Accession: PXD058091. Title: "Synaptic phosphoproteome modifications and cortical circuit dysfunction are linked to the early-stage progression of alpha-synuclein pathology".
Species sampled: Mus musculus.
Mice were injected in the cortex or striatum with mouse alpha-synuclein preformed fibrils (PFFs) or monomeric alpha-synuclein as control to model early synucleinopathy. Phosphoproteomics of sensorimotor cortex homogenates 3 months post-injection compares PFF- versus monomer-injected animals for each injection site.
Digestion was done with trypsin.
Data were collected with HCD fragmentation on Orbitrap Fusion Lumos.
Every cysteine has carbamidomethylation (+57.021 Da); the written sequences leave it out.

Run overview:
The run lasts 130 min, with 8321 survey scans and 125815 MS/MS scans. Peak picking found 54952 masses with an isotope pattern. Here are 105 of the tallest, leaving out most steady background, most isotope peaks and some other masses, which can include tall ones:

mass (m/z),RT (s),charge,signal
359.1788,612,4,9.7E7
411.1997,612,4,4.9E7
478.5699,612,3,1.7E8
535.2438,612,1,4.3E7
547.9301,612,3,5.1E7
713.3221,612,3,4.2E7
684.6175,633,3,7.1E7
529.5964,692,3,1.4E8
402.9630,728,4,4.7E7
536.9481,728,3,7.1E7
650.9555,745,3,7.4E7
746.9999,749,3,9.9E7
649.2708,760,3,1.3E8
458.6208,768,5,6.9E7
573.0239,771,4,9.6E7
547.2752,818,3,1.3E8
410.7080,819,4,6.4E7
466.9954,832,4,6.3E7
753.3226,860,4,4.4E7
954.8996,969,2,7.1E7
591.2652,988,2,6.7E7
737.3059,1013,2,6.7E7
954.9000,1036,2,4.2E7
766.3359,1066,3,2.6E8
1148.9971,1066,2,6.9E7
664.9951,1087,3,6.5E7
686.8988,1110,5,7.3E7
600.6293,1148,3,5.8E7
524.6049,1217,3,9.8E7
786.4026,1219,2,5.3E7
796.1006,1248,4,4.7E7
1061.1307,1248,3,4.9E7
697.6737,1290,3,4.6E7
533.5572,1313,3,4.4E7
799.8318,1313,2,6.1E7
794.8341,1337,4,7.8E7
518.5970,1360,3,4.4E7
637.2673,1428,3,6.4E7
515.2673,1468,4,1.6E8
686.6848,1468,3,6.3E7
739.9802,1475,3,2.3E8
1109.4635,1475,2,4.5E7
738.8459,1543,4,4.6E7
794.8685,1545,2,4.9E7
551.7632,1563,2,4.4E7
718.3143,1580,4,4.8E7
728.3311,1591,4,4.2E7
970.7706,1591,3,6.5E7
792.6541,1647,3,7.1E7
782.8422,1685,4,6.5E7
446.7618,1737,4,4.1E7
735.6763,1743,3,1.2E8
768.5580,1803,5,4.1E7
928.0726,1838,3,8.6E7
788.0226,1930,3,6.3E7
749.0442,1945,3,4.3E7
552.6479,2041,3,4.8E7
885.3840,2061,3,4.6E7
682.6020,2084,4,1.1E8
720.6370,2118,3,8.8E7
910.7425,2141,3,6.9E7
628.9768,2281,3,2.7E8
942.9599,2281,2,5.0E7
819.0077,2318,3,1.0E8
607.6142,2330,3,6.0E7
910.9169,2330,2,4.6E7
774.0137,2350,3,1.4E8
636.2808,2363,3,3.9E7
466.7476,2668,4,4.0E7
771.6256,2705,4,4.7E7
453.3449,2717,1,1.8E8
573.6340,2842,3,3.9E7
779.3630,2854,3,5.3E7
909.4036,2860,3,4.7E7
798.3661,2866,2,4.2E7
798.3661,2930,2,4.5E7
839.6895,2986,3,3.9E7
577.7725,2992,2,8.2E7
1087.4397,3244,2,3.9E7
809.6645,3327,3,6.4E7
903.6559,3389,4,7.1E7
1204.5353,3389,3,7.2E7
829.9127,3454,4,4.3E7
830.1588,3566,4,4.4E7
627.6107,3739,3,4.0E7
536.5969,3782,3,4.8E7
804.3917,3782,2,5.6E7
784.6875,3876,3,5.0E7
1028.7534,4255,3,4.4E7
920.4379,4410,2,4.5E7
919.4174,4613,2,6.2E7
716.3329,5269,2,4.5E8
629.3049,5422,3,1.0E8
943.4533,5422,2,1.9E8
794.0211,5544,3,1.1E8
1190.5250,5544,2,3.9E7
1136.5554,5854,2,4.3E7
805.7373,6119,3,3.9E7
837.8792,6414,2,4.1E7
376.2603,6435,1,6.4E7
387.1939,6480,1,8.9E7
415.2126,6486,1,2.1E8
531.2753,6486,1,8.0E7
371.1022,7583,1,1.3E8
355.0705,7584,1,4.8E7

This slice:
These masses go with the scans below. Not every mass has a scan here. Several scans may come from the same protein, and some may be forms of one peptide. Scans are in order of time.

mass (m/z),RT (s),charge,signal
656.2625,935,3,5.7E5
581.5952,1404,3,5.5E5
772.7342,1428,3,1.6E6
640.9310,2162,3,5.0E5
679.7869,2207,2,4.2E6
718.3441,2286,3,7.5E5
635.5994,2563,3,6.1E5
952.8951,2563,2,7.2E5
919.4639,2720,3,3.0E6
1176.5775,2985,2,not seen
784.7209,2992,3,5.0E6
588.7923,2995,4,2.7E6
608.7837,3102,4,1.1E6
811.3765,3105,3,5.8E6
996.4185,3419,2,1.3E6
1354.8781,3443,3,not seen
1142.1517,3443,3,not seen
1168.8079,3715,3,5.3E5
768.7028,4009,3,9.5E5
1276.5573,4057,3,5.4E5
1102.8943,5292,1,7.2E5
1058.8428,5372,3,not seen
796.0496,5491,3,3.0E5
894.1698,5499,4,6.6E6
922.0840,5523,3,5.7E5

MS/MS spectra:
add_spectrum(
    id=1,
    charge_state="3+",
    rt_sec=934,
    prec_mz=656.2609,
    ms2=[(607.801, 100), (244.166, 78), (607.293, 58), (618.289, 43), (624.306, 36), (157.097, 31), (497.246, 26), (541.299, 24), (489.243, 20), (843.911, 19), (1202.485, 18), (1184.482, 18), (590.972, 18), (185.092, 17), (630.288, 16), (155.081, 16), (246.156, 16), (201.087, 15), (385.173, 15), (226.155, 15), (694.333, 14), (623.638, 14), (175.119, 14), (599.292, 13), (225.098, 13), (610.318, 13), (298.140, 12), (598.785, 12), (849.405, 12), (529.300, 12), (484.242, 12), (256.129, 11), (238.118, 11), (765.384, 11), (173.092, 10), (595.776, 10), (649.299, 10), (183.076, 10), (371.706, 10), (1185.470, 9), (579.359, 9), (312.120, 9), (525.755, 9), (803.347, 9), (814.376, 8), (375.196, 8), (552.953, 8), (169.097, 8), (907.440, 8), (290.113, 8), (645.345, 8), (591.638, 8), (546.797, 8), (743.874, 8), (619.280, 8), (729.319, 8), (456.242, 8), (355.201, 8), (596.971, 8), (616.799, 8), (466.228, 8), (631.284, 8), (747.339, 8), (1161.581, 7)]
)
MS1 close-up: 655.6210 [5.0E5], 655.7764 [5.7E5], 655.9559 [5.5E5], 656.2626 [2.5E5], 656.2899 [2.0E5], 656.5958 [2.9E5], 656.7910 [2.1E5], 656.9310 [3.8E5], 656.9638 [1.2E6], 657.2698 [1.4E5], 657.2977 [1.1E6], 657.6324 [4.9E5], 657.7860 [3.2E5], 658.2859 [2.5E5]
Annotated peaks:
175.119  y_1
246.156  y_2
375.196  y_3
489.243  y_4
618.289  y_5
747.339  y_6
201.087  b_2
729.319  y_6-H2O
1202.485  y_11-H3PO4
183.076  b_2-H2O
312.120  b_3-H2O
649.299  b_6-H2O
173.092  a_2
Candidate peptides:
  EAELSHPSS[Phospho]DSEENEAR (40%)
  EAELSHPS[Phospho]SDSEENEAR (20%)
  EAELSHPSSDS[Phospho]EENEAR (20%)
  EAELS[Phospho]HPSSDSEENEAR (15%)
Positional isomers that this scan does not fully resolve.
Source protein: Transient receptor potential cation channel subfamily M member 3 (Trpm3, J9SQF3)

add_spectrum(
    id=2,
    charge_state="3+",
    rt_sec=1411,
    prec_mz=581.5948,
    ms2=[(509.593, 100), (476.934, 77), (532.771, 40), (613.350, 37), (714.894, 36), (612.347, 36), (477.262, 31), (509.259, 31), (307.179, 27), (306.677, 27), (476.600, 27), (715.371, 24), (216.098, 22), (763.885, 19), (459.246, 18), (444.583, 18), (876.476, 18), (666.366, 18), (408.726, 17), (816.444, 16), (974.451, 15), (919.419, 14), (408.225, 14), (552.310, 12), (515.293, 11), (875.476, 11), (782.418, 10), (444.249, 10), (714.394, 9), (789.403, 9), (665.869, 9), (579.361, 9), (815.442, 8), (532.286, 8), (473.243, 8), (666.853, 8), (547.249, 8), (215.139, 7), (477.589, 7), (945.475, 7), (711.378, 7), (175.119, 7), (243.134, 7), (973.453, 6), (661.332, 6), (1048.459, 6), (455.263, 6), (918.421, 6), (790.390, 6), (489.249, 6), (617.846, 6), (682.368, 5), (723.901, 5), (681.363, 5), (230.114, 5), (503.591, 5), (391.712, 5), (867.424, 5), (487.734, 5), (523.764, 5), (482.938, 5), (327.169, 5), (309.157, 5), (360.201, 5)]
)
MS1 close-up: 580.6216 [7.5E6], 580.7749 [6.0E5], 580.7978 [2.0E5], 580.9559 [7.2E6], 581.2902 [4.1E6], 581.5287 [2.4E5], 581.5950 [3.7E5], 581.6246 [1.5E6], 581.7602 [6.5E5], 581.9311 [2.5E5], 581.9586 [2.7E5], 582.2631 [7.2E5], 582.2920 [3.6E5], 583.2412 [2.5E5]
Annotated peaks:
477.262  y_4
789.403  y_7
509.259  y_9++
215.139  b_2
Candidate peptides:
  LTSS[Phospho]CPDLPSQSDKK (45%)
  LTS[Phospho]SCPDLPSQSDKK (35%)
  LTSSCPDLPS[Phospho]QSDKK (5%)
Positional isomers that this scan does not fully resolve.
Source protein: Syntaxin-17 (Stx17, Q9D0I4)

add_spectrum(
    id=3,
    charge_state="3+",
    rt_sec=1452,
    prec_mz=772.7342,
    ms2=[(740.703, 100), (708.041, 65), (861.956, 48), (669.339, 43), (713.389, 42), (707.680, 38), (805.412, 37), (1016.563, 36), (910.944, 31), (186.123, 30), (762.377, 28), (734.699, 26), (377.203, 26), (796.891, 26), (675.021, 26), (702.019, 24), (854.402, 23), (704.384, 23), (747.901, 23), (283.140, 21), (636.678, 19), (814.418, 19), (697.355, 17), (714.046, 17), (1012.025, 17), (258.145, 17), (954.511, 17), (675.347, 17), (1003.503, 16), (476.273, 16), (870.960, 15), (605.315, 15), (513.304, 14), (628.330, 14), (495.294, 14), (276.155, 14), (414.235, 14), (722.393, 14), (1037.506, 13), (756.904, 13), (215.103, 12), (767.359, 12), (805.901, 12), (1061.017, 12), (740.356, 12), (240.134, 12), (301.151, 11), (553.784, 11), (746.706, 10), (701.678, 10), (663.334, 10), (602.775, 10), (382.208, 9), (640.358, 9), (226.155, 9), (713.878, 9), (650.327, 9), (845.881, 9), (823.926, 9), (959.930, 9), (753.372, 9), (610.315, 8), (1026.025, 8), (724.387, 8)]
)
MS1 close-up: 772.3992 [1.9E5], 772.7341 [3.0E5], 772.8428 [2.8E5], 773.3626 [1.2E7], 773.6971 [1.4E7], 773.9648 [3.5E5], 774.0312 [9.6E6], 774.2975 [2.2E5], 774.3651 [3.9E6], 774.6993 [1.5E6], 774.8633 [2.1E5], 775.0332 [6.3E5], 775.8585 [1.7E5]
Annotated peaks:
414.235  b_5
377.203  y_7-NH3++
Candidate peptides:
  AAIASIPVGSFESGTTGRPGSTPR (55%)

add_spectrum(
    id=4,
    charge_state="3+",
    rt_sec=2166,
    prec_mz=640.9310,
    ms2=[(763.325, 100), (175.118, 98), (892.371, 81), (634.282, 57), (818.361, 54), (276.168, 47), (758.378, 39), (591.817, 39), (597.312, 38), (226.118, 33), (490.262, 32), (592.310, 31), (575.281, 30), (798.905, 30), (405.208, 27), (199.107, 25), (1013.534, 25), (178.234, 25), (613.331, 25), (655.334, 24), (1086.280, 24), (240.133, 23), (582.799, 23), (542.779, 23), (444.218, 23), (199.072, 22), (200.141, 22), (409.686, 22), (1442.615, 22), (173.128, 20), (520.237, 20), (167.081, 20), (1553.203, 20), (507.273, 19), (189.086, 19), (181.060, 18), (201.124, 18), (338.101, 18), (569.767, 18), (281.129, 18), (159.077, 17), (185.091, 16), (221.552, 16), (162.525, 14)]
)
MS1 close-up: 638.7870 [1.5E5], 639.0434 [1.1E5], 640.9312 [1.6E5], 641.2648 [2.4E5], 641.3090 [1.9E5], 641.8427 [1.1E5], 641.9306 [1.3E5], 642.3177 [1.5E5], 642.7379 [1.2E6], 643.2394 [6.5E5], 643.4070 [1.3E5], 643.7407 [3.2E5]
Annotated peaks:
175.118  y_1
276.168  y_2
405.208  y_3
520.237  y_4
634.282  y_5
763.325  y_6
892.371  y_7
818.361  b_7-H3PO4
409.686  b_7-H3PO4++
Candidate peptides:
  MM[Oxidation]KDIS[Phospho]NLEENDETR (60%)
  M[Oxidation]MKDIS[Phospho]NLEENDETR (40%)
Positional isomers that this scan does not fully resolve.
Source protein: Sodium-dependent neutral amino acid transporter SLC6A17 (Slc6a17, Q8BJI1)

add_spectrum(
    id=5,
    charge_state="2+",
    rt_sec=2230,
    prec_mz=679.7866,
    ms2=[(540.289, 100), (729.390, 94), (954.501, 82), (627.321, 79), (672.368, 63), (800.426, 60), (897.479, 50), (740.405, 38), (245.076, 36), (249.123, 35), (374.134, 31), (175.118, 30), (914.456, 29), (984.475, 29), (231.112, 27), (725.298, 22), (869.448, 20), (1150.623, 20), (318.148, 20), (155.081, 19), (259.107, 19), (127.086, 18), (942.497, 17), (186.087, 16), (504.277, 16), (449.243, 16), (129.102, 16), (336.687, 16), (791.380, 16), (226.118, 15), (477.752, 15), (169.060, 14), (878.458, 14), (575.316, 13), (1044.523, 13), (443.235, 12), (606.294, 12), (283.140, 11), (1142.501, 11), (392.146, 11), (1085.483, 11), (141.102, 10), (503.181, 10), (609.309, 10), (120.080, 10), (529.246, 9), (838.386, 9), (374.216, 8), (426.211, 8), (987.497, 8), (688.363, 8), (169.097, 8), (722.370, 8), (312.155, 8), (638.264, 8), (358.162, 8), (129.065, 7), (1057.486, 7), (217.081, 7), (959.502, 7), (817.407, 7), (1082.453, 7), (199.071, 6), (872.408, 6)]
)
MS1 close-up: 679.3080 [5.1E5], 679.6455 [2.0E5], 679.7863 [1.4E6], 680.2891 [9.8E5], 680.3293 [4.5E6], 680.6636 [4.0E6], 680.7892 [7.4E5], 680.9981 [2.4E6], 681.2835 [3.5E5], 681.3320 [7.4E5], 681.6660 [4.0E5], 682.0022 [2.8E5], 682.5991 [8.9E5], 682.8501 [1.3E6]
Annotated peaks:
175.118  y_1
374.216  y_3
638.264  y_5
725.298  y_6
838.386  y_7
1082.453  y_9
392.146  b_3
443.235  y_4-H3PO4
540.289  y_5-H3PO4
627.321  y_6-H3PO4
740.405  y_7-H3PO4
869.448  y_8-H3PO4
984.475  y_9-H3PO4
259.107  b_2-H2O
374.134  b_3-H2O
503.181  b_4-H2O
249.123  a_2
358.162  DEL internal
120.080  F immonium
Candidate peptides:
  EFDELSPS[Phospho]AQR (99%)
Source protein: Sarcoplasmic/endoplasmic reticulum calcium ATPase 2 (Atp2a2, O55143)

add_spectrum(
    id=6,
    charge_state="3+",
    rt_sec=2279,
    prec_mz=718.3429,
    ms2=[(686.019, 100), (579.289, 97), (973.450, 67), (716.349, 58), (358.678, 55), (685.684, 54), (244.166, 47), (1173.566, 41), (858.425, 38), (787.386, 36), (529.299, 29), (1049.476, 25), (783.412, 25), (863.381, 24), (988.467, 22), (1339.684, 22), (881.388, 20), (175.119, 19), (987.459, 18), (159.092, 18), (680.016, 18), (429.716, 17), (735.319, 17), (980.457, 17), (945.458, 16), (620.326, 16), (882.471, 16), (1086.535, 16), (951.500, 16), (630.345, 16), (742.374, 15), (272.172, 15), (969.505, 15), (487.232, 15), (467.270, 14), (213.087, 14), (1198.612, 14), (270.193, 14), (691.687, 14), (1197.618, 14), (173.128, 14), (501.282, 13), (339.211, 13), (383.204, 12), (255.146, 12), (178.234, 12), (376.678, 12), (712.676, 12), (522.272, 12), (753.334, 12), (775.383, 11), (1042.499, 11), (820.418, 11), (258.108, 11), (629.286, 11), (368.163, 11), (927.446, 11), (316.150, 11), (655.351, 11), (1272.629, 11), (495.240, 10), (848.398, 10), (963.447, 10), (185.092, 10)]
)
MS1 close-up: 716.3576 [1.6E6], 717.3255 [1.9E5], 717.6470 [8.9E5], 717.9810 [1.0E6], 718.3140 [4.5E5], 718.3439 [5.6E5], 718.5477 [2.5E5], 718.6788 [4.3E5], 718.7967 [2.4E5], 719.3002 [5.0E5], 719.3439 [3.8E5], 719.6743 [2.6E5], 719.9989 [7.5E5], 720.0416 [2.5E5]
Annotated peaks:
175.119  y_1
272.172  y_2
522.272  y_4
579.289  y_5
716.349  y_6
358.678  y_6++
787.386  y_7
858.425  y_8
429.716  y_8++
973.450  y_9
487.232  y_9++
1086.535  y_10
1173.566  y_11
1272.629  y_12
270.193  b_2
753.334  b_6
881.388  b_7
980.457  b_8
255.146  y_2-NH3
339.211  b_3-H3PO4
467.270  b_4-H3PO4
655.351  b_6-H3PO4
735.319  b_6-H2O
368.163  b_6-H2O++
783.412  b_7-H3PO4
863.381  b_7-H2O
969.505  b_9-H3PO4
1049.476  b_9-H2O
1197.618  b_11-H3PO4
685.684  precursor-H3PO4+++
185.092  SP internal
258.108  DAA internal
316.150  SID internal
686.019  precursor-H3PO4+++ iso1
1198.612  b_11-H3PO4 iso1
Candidate peptides:
  RIS[Phospho]QTSQVSIDAAHGYSPR (95%)
Source protein: Ryanodine receptor 2 (Ryr2, E9Q401)

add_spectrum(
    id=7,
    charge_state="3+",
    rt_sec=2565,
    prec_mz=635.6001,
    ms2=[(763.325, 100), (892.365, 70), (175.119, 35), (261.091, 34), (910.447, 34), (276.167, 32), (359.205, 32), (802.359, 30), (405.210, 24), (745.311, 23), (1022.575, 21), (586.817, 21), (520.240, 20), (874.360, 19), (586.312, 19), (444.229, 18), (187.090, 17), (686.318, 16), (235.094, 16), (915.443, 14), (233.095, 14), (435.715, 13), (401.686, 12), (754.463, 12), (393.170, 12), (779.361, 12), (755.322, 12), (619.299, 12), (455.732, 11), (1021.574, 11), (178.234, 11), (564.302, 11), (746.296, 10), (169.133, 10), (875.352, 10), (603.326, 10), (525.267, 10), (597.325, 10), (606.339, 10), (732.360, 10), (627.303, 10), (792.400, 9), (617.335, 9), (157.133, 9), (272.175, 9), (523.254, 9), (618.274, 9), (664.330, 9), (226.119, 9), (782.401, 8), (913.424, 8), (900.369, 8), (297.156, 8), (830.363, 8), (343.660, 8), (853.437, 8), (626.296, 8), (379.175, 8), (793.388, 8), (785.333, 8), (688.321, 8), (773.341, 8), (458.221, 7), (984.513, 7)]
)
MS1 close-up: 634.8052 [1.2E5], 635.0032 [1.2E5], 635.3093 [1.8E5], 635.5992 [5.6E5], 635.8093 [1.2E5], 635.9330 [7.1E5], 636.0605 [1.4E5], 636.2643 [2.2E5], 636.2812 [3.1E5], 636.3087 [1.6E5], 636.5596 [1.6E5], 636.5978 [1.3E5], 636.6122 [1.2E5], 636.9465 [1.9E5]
Annotated peaks:
175.119  y_1
276.167  y_2
405.210  y_3
520.240  y_4
763.325  y_6
892.365  y_7
619.299  b_5
745.311  y_6-H2O
746.296  y_6-NH3
874.360  y_7-H2O
875.352  y_7-NH3
187.090  b_3-H2O++
688.321  b_6-H3PO4
802.359  b_7-H3PO4
401.686  b_7-H3PO4++
915.443  b_8-H3PO4
458.221  b_8-H3PO4++
235.094  a_2
Candidate peptides:
  MMKDIS[Phospho]NLEENDETR (99%)
Source protein: Sodium-dependent neutral amino acid transporter SLC6A17 (Slc6a17, Q8BJI1)

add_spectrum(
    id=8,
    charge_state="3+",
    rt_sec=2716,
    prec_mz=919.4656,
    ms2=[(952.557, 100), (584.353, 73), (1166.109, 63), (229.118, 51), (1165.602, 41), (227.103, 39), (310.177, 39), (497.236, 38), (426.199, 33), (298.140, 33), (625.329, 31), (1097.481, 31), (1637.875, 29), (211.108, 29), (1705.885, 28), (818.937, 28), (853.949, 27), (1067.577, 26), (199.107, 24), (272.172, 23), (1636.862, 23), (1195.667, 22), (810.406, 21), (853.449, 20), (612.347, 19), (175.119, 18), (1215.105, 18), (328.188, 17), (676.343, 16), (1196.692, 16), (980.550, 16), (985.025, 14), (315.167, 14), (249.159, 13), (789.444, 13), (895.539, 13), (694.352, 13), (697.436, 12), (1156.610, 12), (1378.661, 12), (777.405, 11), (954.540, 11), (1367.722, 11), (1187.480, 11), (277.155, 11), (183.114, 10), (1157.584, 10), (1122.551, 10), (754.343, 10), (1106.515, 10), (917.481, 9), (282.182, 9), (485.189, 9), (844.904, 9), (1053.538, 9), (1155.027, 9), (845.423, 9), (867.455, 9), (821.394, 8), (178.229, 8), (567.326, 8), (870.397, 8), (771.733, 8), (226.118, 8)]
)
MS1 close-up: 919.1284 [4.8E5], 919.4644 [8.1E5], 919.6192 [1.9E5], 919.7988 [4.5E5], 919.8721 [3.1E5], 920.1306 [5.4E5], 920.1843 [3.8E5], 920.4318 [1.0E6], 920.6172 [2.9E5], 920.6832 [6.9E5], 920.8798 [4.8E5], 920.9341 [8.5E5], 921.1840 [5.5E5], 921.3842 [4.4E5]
Annotated peaks:
175.119  y_1
298.140  y_5++
625.329  y_11++
1053.538  y_19++
277.155  b_2
249.159  a_2
Candidate peptides:
  IYM[Oxidation]VQDIVSTVQNILEEVASFGER (45%)
Source protein: Multiple C2 and transmembrane domain-containing protein 2 (Mctp2, Q5RJH2), if the peptide is right

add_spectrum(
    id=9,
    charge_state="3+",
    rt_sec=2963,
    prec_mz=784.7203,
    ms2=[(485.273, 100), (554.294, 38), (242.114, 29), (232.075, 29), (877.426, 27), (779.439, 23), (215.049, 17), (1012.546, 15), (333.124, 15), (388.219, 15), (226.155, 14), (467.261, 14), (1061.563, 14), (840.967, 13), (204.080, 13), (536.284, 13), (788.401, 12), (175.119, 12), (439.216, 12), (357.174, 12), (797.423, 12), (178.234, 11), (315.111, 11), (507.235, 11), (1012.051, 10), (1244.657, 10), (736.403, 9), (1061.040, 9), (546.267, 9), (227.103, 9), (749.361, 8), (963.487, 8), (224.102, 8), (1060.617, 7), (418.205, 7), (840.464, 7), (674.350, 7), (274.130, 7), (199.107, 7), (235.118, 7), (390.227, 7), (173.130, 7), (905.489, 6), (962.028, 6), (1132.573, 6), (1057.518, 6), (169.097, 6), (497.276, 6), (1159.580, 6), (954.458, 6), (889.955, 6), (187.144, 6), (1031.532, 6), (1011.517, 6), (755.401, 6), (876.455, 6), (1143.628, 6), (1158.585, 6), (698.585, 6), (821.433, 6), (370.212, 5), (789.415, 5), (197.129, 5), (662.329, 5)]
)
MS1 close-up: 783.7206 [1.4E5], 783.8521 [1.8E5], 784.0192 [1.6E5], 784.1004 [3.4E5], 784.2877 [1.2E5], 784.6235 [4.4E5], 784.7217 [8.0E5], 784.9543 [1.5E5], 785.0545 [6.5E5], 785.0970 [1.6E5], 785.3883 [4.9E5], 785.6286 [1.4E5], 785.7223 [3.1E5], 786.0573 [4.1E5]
Annotated peaks:
388.219  y_4
485.273  y_5
877.426  y_8
439.216  y_8++
1158.585  y_11
1061.040  y_20++
232.075  b_2
333.124  b_3
370.212  y_4-H2O
467.261  y_5-H2O
554.294  y_6-H3PO4
779.439  y_8-H3PO4
390.227  y_8-H3PO4++
1060.617  y_11-H3PO4
840.464  y_17-H3PO4++
1012.051  y_20-H3PO4++
315.111  b_3-H2O
204.080  a_2
169.097  PA internal
224.102  PGS-H2O internal
226.155  PK internal
235.118  PH internal
242.114  PGS internal
840.967  y_17-H3PO4++ iso1
1012.546  y_20-H3PO4++ iso1
1159.580  y_11 iso1
Candidate peptides:
  ACTLELGPHQSPALPKS[Phospho]PPGSK (90%)
Source protein: FERM, ARHGEF and pleckstrin domain-containing protein 1 (Farp1, F8VPU2)

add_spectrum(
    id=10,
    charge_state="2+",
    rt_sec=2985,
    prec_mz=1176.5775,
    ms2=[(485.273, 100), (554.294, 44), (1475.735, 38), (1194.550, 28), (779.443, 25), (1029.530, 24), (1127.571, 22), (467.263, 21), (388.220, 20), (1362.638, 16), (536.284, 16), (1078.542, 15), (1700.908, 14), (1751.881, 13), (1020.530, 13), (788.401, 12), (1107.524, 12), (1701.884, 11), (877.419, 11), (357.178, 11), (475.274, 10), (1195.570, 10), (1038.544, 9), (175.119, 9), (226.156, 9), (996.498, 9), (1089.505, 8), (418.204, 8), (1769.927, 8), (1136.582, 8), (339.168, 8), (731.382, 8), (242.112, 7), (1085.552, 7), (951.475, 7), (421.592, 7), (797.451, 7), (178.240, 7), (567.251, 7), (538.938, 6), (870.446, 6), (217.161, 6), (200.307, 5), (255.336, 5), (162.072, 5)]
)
Same neutral mass as scan 9, in a different charge state and at about the same time. Recurring here: scan 9's y_4, y_5 and y_8.
Annotated peaks:
388.220  y_4
485.273  y_5
877.419  y_8
1107.524  b_10
1194.550  b_11
1362.638  b_13
1475.735  b_14
1700.908  b_16
467.263  y_5-H2O
554.294  y_6-H3PO4
779.443  y_8-H3PO4
1089.505  b_10-H2O
1769.927  b_17-H3PO4
1127.571  precursor-H3PO4++
226.156  PK internal
242.112  PGS internal
339.168  PPGS internal
Candidate peptides:
  ACTLELGPHQSPALPKS[Phospho]PPGSK (90%)
Source protein: FERM, ARHGEF and pleckstrin domain-containing protein 1 (Farp1, F8VPU2)

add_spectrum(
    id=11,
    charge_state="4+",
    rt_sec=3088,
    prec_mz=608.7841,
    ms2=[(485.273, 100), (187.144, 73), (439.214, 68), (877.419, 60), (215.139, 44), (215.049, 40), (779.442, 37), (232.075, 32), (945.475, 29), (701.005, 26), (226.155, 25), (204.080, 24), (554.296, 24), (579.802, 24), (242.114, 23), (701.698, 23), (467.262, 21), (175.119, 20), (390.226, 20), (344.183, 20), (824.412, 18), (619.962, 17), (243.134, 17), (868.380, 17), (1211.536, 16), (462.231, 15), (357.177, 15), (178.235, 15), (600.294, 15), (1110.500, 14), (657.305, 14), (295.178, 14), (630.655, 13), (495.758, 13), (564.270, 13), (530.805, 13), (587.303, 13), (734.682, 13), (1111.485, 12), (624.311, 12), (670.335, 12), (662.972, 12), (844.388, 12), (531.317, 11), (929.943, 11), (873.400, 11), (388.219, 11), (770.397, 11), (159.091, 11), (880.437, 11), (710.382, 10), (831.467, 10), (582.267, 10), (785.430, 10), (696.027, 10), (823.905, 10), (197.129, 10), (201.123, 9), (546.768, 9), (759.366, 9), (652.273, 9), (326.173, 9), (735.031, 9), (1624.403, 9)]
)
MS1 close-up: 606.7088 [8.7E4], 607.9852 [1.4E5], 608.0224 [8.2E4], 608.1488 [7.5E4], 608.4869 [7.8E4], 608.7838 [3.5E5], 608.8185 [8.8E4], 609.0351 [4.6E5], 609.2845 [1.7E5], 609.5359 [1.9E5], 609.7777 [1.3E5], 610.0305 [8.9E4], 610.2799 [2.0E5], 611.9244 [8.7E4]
Relative to scan 10, the neutral mass is about 79.97 Da heavier. The peaks in common include scan 10's y_4, y_5 and y_8.
Annotated peaks:
388.219  y_4
485.273  y_5
652.273  y_6
877.419  y_8
439.214  y_8++
495.758  y_9++
579.802  y_11++
844.388  y_15++
582.267  y_16+++
619.962  y_17+++
662.972  y_18+++
232.075  b_2
467.262  y_5-H2O
554.296  y_6-H3PO4
779.442  y_8-H3PO4
390.226  y_8-H3PO4++
823.905  y_16-H3PO4++
204.080  a_2
187.144  TL-CO internal
197.129  TL-H2O internal
215.139  TL internal
226.155  PK internal
242.114  PGS internal
243.134  LE internal
326.173  TLE-H2O internal
344.183  TLE internal
824.412  y_16-H3PO4++ iso1
Candidate peptides:
  ACTLELGPHQS[Phospho]PALPKS[Phospho]PPGSK (98%)
Source protein: FERM, ARHGEF and pleckstrin domain-containing protein 1 (Farp1, F8VPU2)

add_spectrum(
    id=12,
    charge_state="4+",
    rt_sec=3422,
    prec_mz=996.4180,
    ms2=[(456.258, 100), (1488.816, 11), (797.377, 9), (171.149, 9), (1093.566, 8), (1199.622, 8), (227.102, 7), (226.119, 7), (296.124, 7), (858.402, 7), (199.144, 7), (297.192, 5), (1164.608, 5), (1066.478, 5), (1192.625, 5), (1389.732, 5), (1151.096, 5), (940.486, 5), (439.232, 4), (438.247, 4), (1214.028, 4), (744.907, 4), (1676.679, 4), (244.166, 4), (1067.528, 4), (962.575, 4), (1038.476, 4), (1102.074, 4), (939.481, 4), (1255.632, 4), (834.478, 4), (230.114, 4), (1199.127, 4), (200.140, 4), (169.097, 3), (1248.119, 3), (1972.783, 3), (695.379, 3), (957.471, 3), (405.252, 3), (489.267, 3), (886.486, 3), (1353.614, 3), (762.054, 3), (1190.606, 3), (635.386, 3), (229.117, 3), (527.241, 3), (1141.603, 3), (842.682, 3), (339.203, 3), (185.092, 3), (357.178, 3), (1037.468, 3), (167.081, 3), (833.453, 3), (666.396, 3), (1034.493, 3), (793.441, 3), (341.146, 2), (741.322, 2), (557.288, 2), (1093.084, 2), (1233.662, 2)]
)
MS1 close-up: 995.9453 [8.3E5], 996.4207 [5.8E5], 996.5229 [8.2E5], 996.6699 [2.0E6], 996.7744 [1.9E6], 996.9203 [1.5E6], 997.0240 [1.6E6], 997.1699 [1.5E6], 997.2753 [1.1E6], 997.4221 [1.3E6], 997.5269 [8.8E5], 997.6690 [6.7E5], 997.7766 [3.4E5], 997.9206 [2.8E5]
Annotated peaks:
456.258  y_4
797.377  y_7
199.144  b_2
557.288  b_5
858.402  b_7
957.471  b_8
438.247  y_4-H2O
439.232  y_4-NH3
1034.493  y_10-H3PO4
1066.478  y_19-H3PO4++
171.149  a_2
167.081  SP-H2O internal
169.097  PA internal
185.092  SP internal
227.102  PE internal
229.117  VE internal
230.114  TQ internal
Candidate peptides:
  VVETQWDVSSAAS[Phospho]PESPEECARPEEPAS[Phospho]PEDPPSR (25%)
  VVETQWDVSSAASPES[Phospho]PEECARPEEPAS[Phospho]PEDPPSR (20%)
  VVETQWDVSS[Phospho]AASPESPEECARPEEPAS[Phospho]PEDPPSR (5%)
  VVETQWDVS[Phospho]SAASPESPEECARPEEPAS[Phospho]PEDPPSR (5%)
Positional isomers that this scan does not fully resolve.
Source protein: Kelch repeat and BTB domain-containing protein 11 (Kbtbd11, Q8BNW9), if the peptide is right

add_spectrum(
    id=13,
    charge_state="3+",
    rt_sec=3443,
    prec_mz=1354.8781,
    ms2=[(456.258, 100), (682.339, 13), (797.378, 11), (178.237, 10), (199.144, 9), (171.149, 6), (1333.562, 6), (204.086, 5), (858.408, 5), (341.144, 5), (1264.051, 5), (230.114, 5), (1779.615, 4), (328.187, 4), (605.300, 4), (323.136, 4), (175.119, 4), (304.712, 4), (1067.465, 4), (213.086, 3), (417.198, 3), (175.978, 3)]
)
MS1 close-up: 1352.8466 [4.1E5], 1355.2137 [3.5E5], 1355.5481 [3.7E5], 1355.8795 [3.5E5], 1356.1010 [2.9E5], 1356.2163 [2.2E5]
Annotated peaks:
175.119  y_1
456.258  y_4
797.378  y_7
199.144  b_2
328.187  b_3
858.408  b_7
171.149  a_2
213.086  DP internal
230.114  TQ internal
Candidate peptides:
  VVETQWDVSSAAS[Phospho]PES[Phospho]PEECARPEEPAS[Phospho]PEDPPSR (20%)
  VVETQWDVS[Phospho]SAAS[Phospho]PESPEECARPEEPAS[Phospho]PEDPPSR (5%)
  VVETQWDVS[Phospho]SAASPES[Phospho]PEECARPEEPAS[Phospho]PEDPPSR (5%)
  VVETQWDVSS[Phospho]AAS[Phospho]PESPEECARPEEPAS[Phospho]PEDPPSR (5%)
Positional isomers that this scan does not fully resolve.
Source protein: Kelch repeat and BTB domain-containing protein 11 (Kbtbd11, Q8BNW9), if the peptide is right

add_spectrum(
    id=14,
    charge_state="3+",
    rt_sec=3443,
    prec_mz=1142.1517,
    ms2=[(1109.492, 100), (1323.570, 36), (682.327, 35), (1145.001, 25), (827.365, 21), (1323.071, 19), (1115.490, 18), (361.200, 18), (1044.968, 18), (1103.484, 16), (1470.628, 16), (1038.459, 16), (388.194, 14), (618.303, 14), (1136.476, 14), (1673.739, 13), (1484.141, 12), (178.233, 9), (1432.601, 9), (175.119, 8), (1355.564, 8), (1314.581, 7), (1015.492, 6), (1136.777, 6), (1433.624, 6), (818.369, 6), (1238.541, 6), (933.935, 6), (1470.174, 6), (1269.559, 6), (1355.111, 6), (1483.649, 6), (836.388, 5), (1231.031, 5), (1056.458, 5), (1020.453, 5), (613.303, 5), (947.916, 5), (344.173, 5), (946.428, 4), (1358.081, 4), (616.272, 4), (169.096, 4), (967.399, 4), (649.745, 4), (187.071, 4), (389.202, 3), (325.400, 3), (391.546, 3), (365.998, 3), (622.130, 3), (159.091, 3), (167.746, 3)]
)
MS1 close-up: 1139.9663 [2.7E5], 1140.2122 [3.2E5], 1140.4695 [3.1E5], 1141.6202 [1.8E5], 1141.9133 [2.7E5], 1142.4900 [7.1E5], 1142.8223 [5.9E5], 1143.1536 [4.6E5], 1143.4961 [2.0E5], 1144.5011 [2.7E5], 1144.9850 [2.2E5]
Annotated peaks:
175.119  y_1
361.200  y_2
618.303  y_5
818.369  y_7
946.428  y_8
1109.492  y_9
1432.601  y_11
1673.739  y_14
1044.968  y_18++
1145.001  y_20++
1231.031  y_22++
1323.071  y_24++
388.194  b_4
613.303  b_6
344.173  y_2-NH3
1314.581  y_24-NH3++
682.327  b_7-H3PO4
1038.459  b_11-H3PO4
1238.541  b_13-H3PO4
827.365  b_17-H3PO4++
1483.649  b_29-H3PO4++
1136.476  precursor-NH3+++
187.071  DA internal
159.091  W immonium
1323.570  y_24++ iso1
1484.141  b_29-H3PO4++ iso1
Candidate peptides:
  SGSRPQS[Phospho]PSGDAESRGDAAVYCYQAEAGEWR (90%)
Source protein: Kelch repeat and BTB domain-containing protein 11 (Kbtbd11, Q8BNW9)

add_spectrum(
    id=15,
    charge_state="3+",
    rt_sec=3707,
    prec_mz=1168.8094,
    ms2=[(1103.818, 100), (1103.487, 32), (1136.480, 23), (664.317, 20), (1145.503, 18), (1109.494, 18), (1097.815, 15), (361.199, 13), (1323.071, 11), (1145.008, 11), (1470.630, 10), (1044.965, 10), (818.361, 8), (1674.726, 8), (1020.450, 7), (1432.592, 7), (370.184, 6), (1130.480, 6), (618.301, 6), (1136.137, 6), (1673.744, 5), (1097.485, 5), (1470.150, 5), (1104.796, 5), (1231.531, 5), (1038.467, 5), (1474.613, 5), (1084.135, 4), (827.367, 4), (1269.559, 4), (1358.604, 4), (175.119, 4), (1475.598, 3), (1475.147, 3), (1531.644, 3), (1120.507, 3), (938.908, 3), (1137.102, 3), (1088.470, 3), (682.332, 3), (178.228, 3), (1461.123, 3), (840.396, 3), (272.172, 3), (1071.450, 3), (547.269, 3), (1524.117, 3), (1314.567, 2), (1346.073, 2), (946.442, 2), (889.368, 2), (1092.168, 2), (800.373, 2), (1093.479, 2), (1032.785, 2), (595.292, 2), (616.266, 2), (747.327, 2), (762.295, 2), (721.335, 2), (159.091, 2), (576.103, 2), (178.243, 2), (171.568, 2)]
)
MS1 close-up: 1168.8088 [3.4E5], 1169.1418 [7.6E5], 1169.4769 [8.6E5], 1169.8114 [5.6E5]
Relative to scan 14, this peptide measures about 79.97 Da heavier. Shared peaks include that scan's y_5, y_8, y_9, y_11, y_14, y_18++, y_20++ and y_24++.
Annotated peaks:
175.119  y_1
361.199  y_2
547.269  y_4
618.301  y_5
946.442  y_8
1109.494  y_9
1432.592  y_11
1531.644  y_12
1673.744  y_14
1044.965  y_18++
1145.008  y_20++
1323.071  y_24++
800.373  y_7-H2O
1136.480  y_20-NH3++
1314.567  y_24-NH3++
1470.150  y_27-H3PO4++
370.184  b_4-H3PO4
595.292  b_6-H3PO4
762.295  b_7-H3PO4
1136.137  precursor-H3PO4+++
159.091  W immonium
1145.503  y_20++ iso1
Candidate peptides:
  S[Phospho]GSRPQS[Phospho]PSGDAESRGDAAVYCYQAEAGEWR (65%)
  SGS[Phospho]RPQS[Phospho]PSGDAESRGDAAVYCYQAEAGEWR (20%)
Positional isomers that this scan does not fully resolve.
Source protein: Kelch repeat and BTB domain-containing protein 11 (Kbtbd11, Q8BNW9)

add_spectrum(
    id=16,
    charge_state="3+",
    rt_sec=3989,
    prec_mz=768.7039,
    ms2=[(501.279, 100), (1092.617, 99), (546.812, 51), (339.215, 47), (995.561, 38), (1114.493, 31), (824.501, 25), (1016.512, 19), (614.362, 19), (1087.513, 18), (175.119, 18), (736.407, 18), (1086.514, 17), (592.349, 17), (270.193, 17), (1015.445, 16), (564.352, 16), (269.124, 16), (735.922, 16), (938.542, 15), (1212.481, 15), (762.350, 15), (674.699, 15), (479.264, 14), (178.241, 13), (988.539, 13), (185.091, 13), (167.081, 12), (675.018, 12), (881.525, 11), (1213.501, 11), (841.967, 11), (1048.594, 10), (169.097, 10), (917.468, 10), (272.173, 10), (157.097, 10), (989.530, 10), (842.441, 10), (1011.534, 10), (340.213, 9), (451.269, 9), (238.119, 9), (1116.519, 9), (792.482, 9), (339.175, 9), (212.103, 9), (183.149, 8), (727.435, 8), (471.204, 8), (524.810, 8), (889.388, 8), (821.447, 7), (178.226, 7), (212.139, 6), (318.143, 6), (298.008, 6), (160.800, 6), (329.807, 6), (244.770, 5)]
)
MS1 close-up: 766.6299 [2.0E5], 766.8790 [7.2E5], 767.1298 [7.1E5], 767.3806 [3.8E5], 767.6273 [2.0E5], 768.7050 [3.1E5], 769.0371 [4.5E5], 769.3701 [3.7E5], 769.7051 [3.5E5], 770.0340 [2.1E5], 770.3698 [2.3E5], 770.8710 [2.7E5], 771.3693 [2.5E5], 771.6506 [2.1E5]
Annotated peaks:
175.119  y_1
501.279  y_5
614.362  y_6
824.501  y_8
881.525  y_9
938.542  y_10
995.561  y_11
1092.617  y_12
546.812  y_12++
270.193  b_2
889.388  b_9
1212.481  b_12
339.215  b_3-H3PO4
1015.445  b_11-H3PO4
1114.493  b_12-H3PO4
1016.512  b_23-H3PO4++
157.097  GV internal
212.103  PGG internal
269.124  PGGG internal
479.264  PGGGPL internal
Candidate peptides:
  RLS[Phospho]PPGGSGS[Phospho]GVPGGGPLLPTAGR (80%)
  RLS[Phospho]PPGGS[Phospho]GSGVPGGGPLLPTAGR (15%)
Positional isomers that this scan does not fully resolve.
Source protein: Neuroligin-2 (Nlgn2, Q69ZK9)

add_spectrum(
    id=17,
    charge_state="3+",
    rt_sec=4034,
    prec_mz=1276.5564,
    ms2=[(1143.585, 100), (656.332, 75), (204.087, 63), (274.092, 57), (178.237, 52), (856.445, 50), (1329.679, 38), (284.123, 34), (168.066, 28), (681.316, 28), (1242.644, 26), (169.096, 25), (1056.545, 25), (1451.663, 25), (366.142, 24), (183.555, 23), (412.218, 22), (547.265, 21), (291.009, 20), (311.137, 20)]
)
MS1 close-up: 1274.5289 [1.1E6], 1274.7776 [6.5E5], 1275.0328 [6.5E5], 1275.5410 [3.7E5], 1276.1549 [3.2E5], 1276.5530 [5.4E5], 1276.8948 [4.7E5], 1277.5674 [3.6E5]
Annotated peaks:
656.332  y_6
856.445  y_8
1056.545  y_10
1143.585  y_11
1242.644  y_12
1329.679  y_13
412.218  b_4
681.316  b_7-H3PO4
169.096  PA internal
284.123  DPA internal
Candidate peptides:
  SPVQEAS[Phospho]SATDTDTNSQEDPADTASVSSLSLSTGYTK (15%)
  SPVQEASSATDTDTNS[Phospho]QEDPADTASVSSLSLSTGYTK (10%)
  S[Phospho]PVQEASSATDTDTNSQEDPADTASVSSLSLSTGYTK (10%)
  SPVQEASSAT[Phospho]DTDTNSQEDPADTASVSSLSLSTGYTK (5%)
Positional isomers that this scan does not fully resolve.
Source protein: Protein FAM91A1 (Fam91a1, Q3UVG3), if the peptide is right

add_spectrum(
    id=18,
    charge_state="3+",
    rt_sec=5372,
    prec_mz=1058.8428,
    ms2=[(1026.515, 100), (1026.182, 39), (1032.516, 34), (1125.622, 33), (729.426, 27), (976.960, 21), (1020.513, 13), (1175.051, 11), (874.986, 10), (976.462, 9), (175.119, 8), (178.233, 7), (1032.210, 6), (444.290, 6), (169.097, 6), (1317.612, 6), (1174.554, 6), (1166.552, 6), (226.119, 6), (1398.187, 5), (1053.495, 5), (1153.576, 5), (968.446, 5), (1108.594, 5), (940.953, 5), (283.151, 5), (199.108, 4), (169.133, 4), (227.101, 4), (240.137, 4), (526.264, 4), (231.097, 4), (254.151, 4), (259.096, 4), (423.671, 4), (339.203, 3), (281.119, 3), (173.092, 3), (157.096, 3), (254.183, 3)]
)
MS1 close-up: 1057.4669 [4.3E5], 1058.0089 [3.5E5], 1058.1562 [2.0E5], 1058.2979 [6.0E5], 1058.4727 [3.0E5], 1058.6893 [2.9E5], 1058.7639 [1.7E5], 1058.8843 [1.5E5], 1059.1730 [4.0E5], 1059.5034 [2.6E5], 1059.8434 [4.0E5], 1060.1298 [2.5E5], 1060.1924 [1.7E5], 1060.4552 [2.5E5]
Annotated peaks: nothing assigned
Candidate peptides: unidentified

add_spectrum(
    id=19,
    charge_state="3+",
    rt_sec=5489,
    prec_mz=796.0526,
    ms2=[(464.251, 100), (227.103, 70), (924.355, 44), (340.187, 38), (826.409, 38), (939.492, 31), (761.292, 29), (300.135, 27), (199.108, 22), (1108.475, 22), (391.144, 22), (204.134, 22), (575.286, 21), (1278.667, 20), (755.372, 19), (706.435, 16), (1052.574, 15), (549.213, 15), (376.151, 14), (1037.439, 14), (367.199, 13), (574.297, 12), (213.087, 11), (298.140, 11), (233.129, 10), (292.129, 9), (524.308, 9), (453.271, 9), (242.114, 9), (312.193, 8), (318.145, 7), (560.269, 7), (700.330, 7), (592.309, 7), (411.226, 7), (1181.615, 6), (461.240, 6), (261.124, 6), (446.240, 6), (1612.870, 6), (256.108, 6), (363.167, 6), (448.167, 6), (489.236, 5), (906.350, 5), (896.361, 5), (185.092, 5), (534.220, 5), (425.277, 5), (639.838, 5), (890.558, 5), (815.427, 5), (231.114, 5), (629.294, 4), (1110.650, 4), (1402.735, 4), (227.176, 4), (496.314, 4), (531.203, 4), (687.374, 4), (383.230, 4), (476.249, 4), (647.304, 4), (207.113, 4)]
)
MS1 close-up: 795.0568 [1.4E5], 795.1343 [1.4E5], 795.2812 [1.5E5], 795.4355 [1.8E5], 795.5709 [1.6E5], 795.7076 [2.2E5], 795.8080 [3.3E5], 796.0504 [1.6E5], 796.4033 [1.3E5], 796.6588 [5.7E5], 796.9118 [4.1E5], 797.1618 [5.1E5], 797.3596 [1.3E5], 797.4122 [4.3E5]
Annotated peaks:
204.134  y_2
367.199  y_3
464.251  y_4
592.309  y_5
755.372  y_6
826.409  y_7
939.492  y_8
1052.574  y_9
1181.615  y_10
1278.667  y_11
639.838  y_11++
231.114  b_2
391.144  b_3
448.167  b_4
549.213  b_5
761.292  b_7
924.355  b_8
1037.439  b_9
1108.475  b_10
446.240  y_4-H2O
575.286  y_5-NH3
531.203  b_5-H2O
906.350  b_8-H2O
896.361  a_8
185.092  PD-CO internal
199.108  TP internal
213.087  PD internal
227.103  PE internal
227.176  II internal
233.129  PY-CO internal
261.124  PY internal
292.129  YQ internal
298.140  APE internal
318.145  PYG internal
340.187  PEI internal
363.167  AYQ internal
376.151  PDY internal
411.226  IAPE internal
453.271  PEII internal
476.249  IAYQ internal
489.236  PDYI internal
524.308  PEIIA internal
560.269  PDYIA internal
687.374  PEIIAY internal
Candidate peptides:
  T[Dehydrated]FCGTPDYIAPEIIAYQPYGK (85%)
Source protein: Protein kinase C gamma type (Prkcg, P63318) (or a close relative)

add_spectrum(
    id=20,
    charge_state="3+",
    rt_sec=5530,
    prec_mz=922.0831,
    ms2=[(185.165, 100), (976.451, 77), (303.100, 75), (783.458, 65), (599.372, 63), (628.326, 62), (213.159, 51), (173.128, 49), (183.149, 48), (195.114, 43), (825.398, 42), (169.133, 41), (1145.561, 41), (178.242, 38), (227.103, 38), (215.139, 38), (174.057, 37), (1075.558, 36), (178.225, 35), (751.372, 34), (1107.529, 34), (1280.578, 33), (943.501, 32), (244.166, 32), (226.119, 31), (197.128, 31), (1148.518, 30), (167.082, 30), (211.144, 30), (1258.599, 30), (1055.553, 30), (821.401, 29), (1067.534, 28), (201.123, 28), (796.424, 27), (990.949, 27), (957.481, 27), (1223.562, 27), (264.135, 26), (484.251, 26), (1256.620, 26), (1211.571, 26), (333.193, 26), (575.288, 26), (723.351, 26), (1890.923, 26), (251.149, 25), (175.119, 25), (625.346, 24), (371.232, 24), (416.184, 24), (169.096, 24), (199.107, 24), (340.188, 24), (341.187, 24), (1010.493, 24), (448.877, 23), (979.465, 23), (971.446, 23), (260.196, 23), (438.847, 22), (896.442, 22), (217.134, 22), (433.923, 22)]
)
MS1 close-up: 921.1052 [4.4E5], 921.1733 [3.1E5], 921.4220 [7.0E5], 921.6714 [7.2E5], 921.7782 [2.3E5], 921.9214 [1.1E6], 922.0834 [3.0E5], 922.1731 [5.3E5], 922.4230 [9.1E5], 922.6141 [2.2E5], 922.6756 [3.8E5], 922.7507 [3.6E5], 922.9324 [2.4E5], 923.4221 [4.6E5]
Annotated peaks:
260.196  y_2
599.372  y_5
783.458  y_7
174.057  b_1
303.100  b_2
416.184  b_3
371.232  y_3-H2O
825.398  b_7-H3PO4
340.188  PLE internal
Candidate peptides:
  [Acetyl]-MELSPRS[Phospho]PPEMLESDCPSPLELK (55%)
  [Acetyl]-MELS[Phospho]PRSPPEMLESDCPSPLELK (35%)
Positional isomers that this scan does not fully resolve.
Source protein: Dual specificity calcium/calmodulin-dependent 3',5'-cyclic nucleotide phosphodiesterase 1B (Pde1b, Q01065)

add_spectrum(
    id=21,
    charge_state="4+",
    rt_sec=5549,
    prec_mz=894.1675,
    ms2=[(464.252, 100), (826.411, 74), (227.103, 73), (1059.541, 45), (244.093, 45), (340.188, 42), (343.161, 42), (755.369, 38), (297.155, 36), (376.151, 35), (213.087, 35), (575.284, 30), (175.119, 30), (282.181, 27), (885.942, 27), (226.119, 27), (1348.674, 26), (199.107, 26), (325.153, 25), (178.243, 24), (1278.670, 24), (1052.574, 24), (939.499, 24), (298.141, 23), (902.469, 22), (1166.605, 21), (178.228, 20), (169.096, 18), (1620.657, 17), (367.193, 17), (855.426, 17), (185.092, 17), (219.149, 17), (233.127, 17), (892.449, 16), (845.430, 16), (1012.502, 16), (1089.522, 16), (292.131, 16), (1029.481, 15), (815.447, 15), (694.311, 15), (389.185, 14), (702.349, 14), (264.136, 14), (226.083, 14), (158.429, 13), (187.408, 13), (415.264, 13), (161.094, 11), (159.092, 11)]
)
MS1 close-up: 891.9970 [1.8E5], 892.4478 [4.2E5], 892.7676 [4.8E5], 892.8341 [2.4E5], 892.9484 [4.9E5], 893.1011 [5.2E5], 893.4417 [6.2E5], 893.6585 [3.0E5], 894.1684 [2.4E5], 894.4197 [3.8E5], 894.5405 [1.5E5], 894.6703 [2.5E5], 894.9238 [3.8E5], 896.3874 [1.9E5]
Annotated peaks:
367.193  y_3
464.252  y_4
755.369  y_6
826.411  y_7
939.499  y_8
1052.574  y_9
1278.670  y_11
244.093  b_2
343.161  b_3
1089.522  b_10
575.284  y_5-NH3
1029.481  y_18-H2O++
226.083  b_2-H2O
325.153  b_3-H2O
282.181  IAP internal
298.141  APE internal
340.188  PEI internal
376.151  PDY internal
389.185  YQP internal
Candidate peptides:
  ENVFPGSTTRTFCGT[Phospho]PDYIAPEIIAYQPYGK selected as M+1 (30%)
  ENVFPGSTTRTFCGTPDY[Phospho]IAPEIIAYQPYGK selected as M+1 (15%)
  ENVFPGS[Phospho]TTRTFCGTPDYIAPEIIAYQPYGK selected as M+1 (15%)
  ENVFPGSTTRT[Phospho]FCGTPDYIAPEIIAYQPYGK selected as M+1 (10%)
Positional isomers that this scan does not fully resolve.
Source protein: Protein kinase C gamma type (Prkcg, P63318), if the peptide is right

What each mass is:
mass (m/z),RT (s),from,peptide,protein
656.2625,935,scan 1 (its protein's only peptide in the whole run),EAELSHPSS[Phospho]DSEENEAR (site uncertain),Trpm3 (rests on one peptide)
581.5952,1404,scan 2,LTSS[Phospho]CPDLPSQSDKK (site uncertain),Stx17
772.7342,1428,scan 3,AAIASIPVGSFESGTTGRPGSTPR (uncertain),-
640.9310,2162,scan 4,MM[Oxidation]KDIS[Phospho]NLEENDETR (site uncertain),Slc6a17
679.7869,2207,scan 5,EFDELSPS[Phospho]AQR,Atp2a2
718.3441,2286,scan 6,RIS[Phospho]QTSQVSIDAAHGYSPR,Ryr2
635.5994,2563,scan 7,MMKDIS[Phospho]NLEENDETR,Slc6a17
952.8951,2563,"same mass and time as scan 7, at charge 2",MMKDIS[Phospho]NLEENDETR,Slc6a17
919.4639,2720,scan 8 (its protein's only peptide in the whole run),IYM[Oxidation]VQDIVSTVQNILEEVASFGER (only a guess),"Mctp2, if the peptide is right (rests on one peptide)"
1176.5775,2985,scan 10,ACTLELGPHQSPALPKS[Phospho]PPGSK,Farp1
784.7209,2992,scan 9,ACTLELGPHQSPALPKS[Phospho]PPGSK,Farp1
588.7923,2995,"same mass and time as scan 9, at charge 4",ACTLELGPHQSPALPKS[Phospho]PPGSK,Farp1
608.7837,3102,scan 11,ACTLELGPHQS[Phospho]PALPKS[Phospho]PPGSK,Farp1
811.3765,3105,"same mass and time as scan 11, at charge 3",ACTLELGPHQS[Phospho]PALPKS[Phospho]PPGSK,Farp1
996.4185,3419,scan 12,VVETQWDVSSAAS[Phospho]PESPEECARPEEPAS[Phospho]PEDPPSR (only a guess),"Kbtbd11, if the peptide is right"
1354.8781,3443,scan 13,VVETQWDVSSAAS[Phospho]PES[Phospho]PEECARPEEPAS[Phospho]PEDPPSR (only a guess),"Kbtbd11, if the peptide is right"
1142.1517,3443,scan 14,SGSRPQS[Phospho]PSGDAESRGDAAVYCYQAEAGEWR,Kbtbd11
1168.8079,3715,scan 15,S[Phospho]GSRPQS[Phospho]PSGDAESRGDAAVYCYQAEAGEWR (site uncertain),Kbtbd11
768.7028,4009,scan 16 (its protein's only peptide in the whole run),RLS[Phospho]PPGGSGS[Phospho]GVPGGGPLLPTAGR (site uncertain),Nlgn2 (rests on one peptide)
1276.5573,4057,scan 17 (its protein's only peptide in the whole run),SPVQEAS[Phospho]SATDTDTNSQEDPADTASVSSLSLSTGYTK (only a guess),"Fam91a1, if the peptide is right (rests on one peptide)"
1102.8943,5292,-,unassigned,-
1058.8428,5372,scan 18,unassigned,-
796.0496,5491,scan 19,T[Dehydrated]FCGTPDYIAPEIIAYQPYGK,Prkcg (or a close relative)
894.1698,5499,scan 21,ENVFPGSTTRTFCGT[Phospho]PDYIAPEIIAYQPYGK selected as M+1 (only a guess),"Prkcg, if the peptide is right"
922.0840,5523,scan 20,[Acetyl]-MELSPRS[Phospho]PPEMLESDCPSPLELK (site uncertain),Pde1b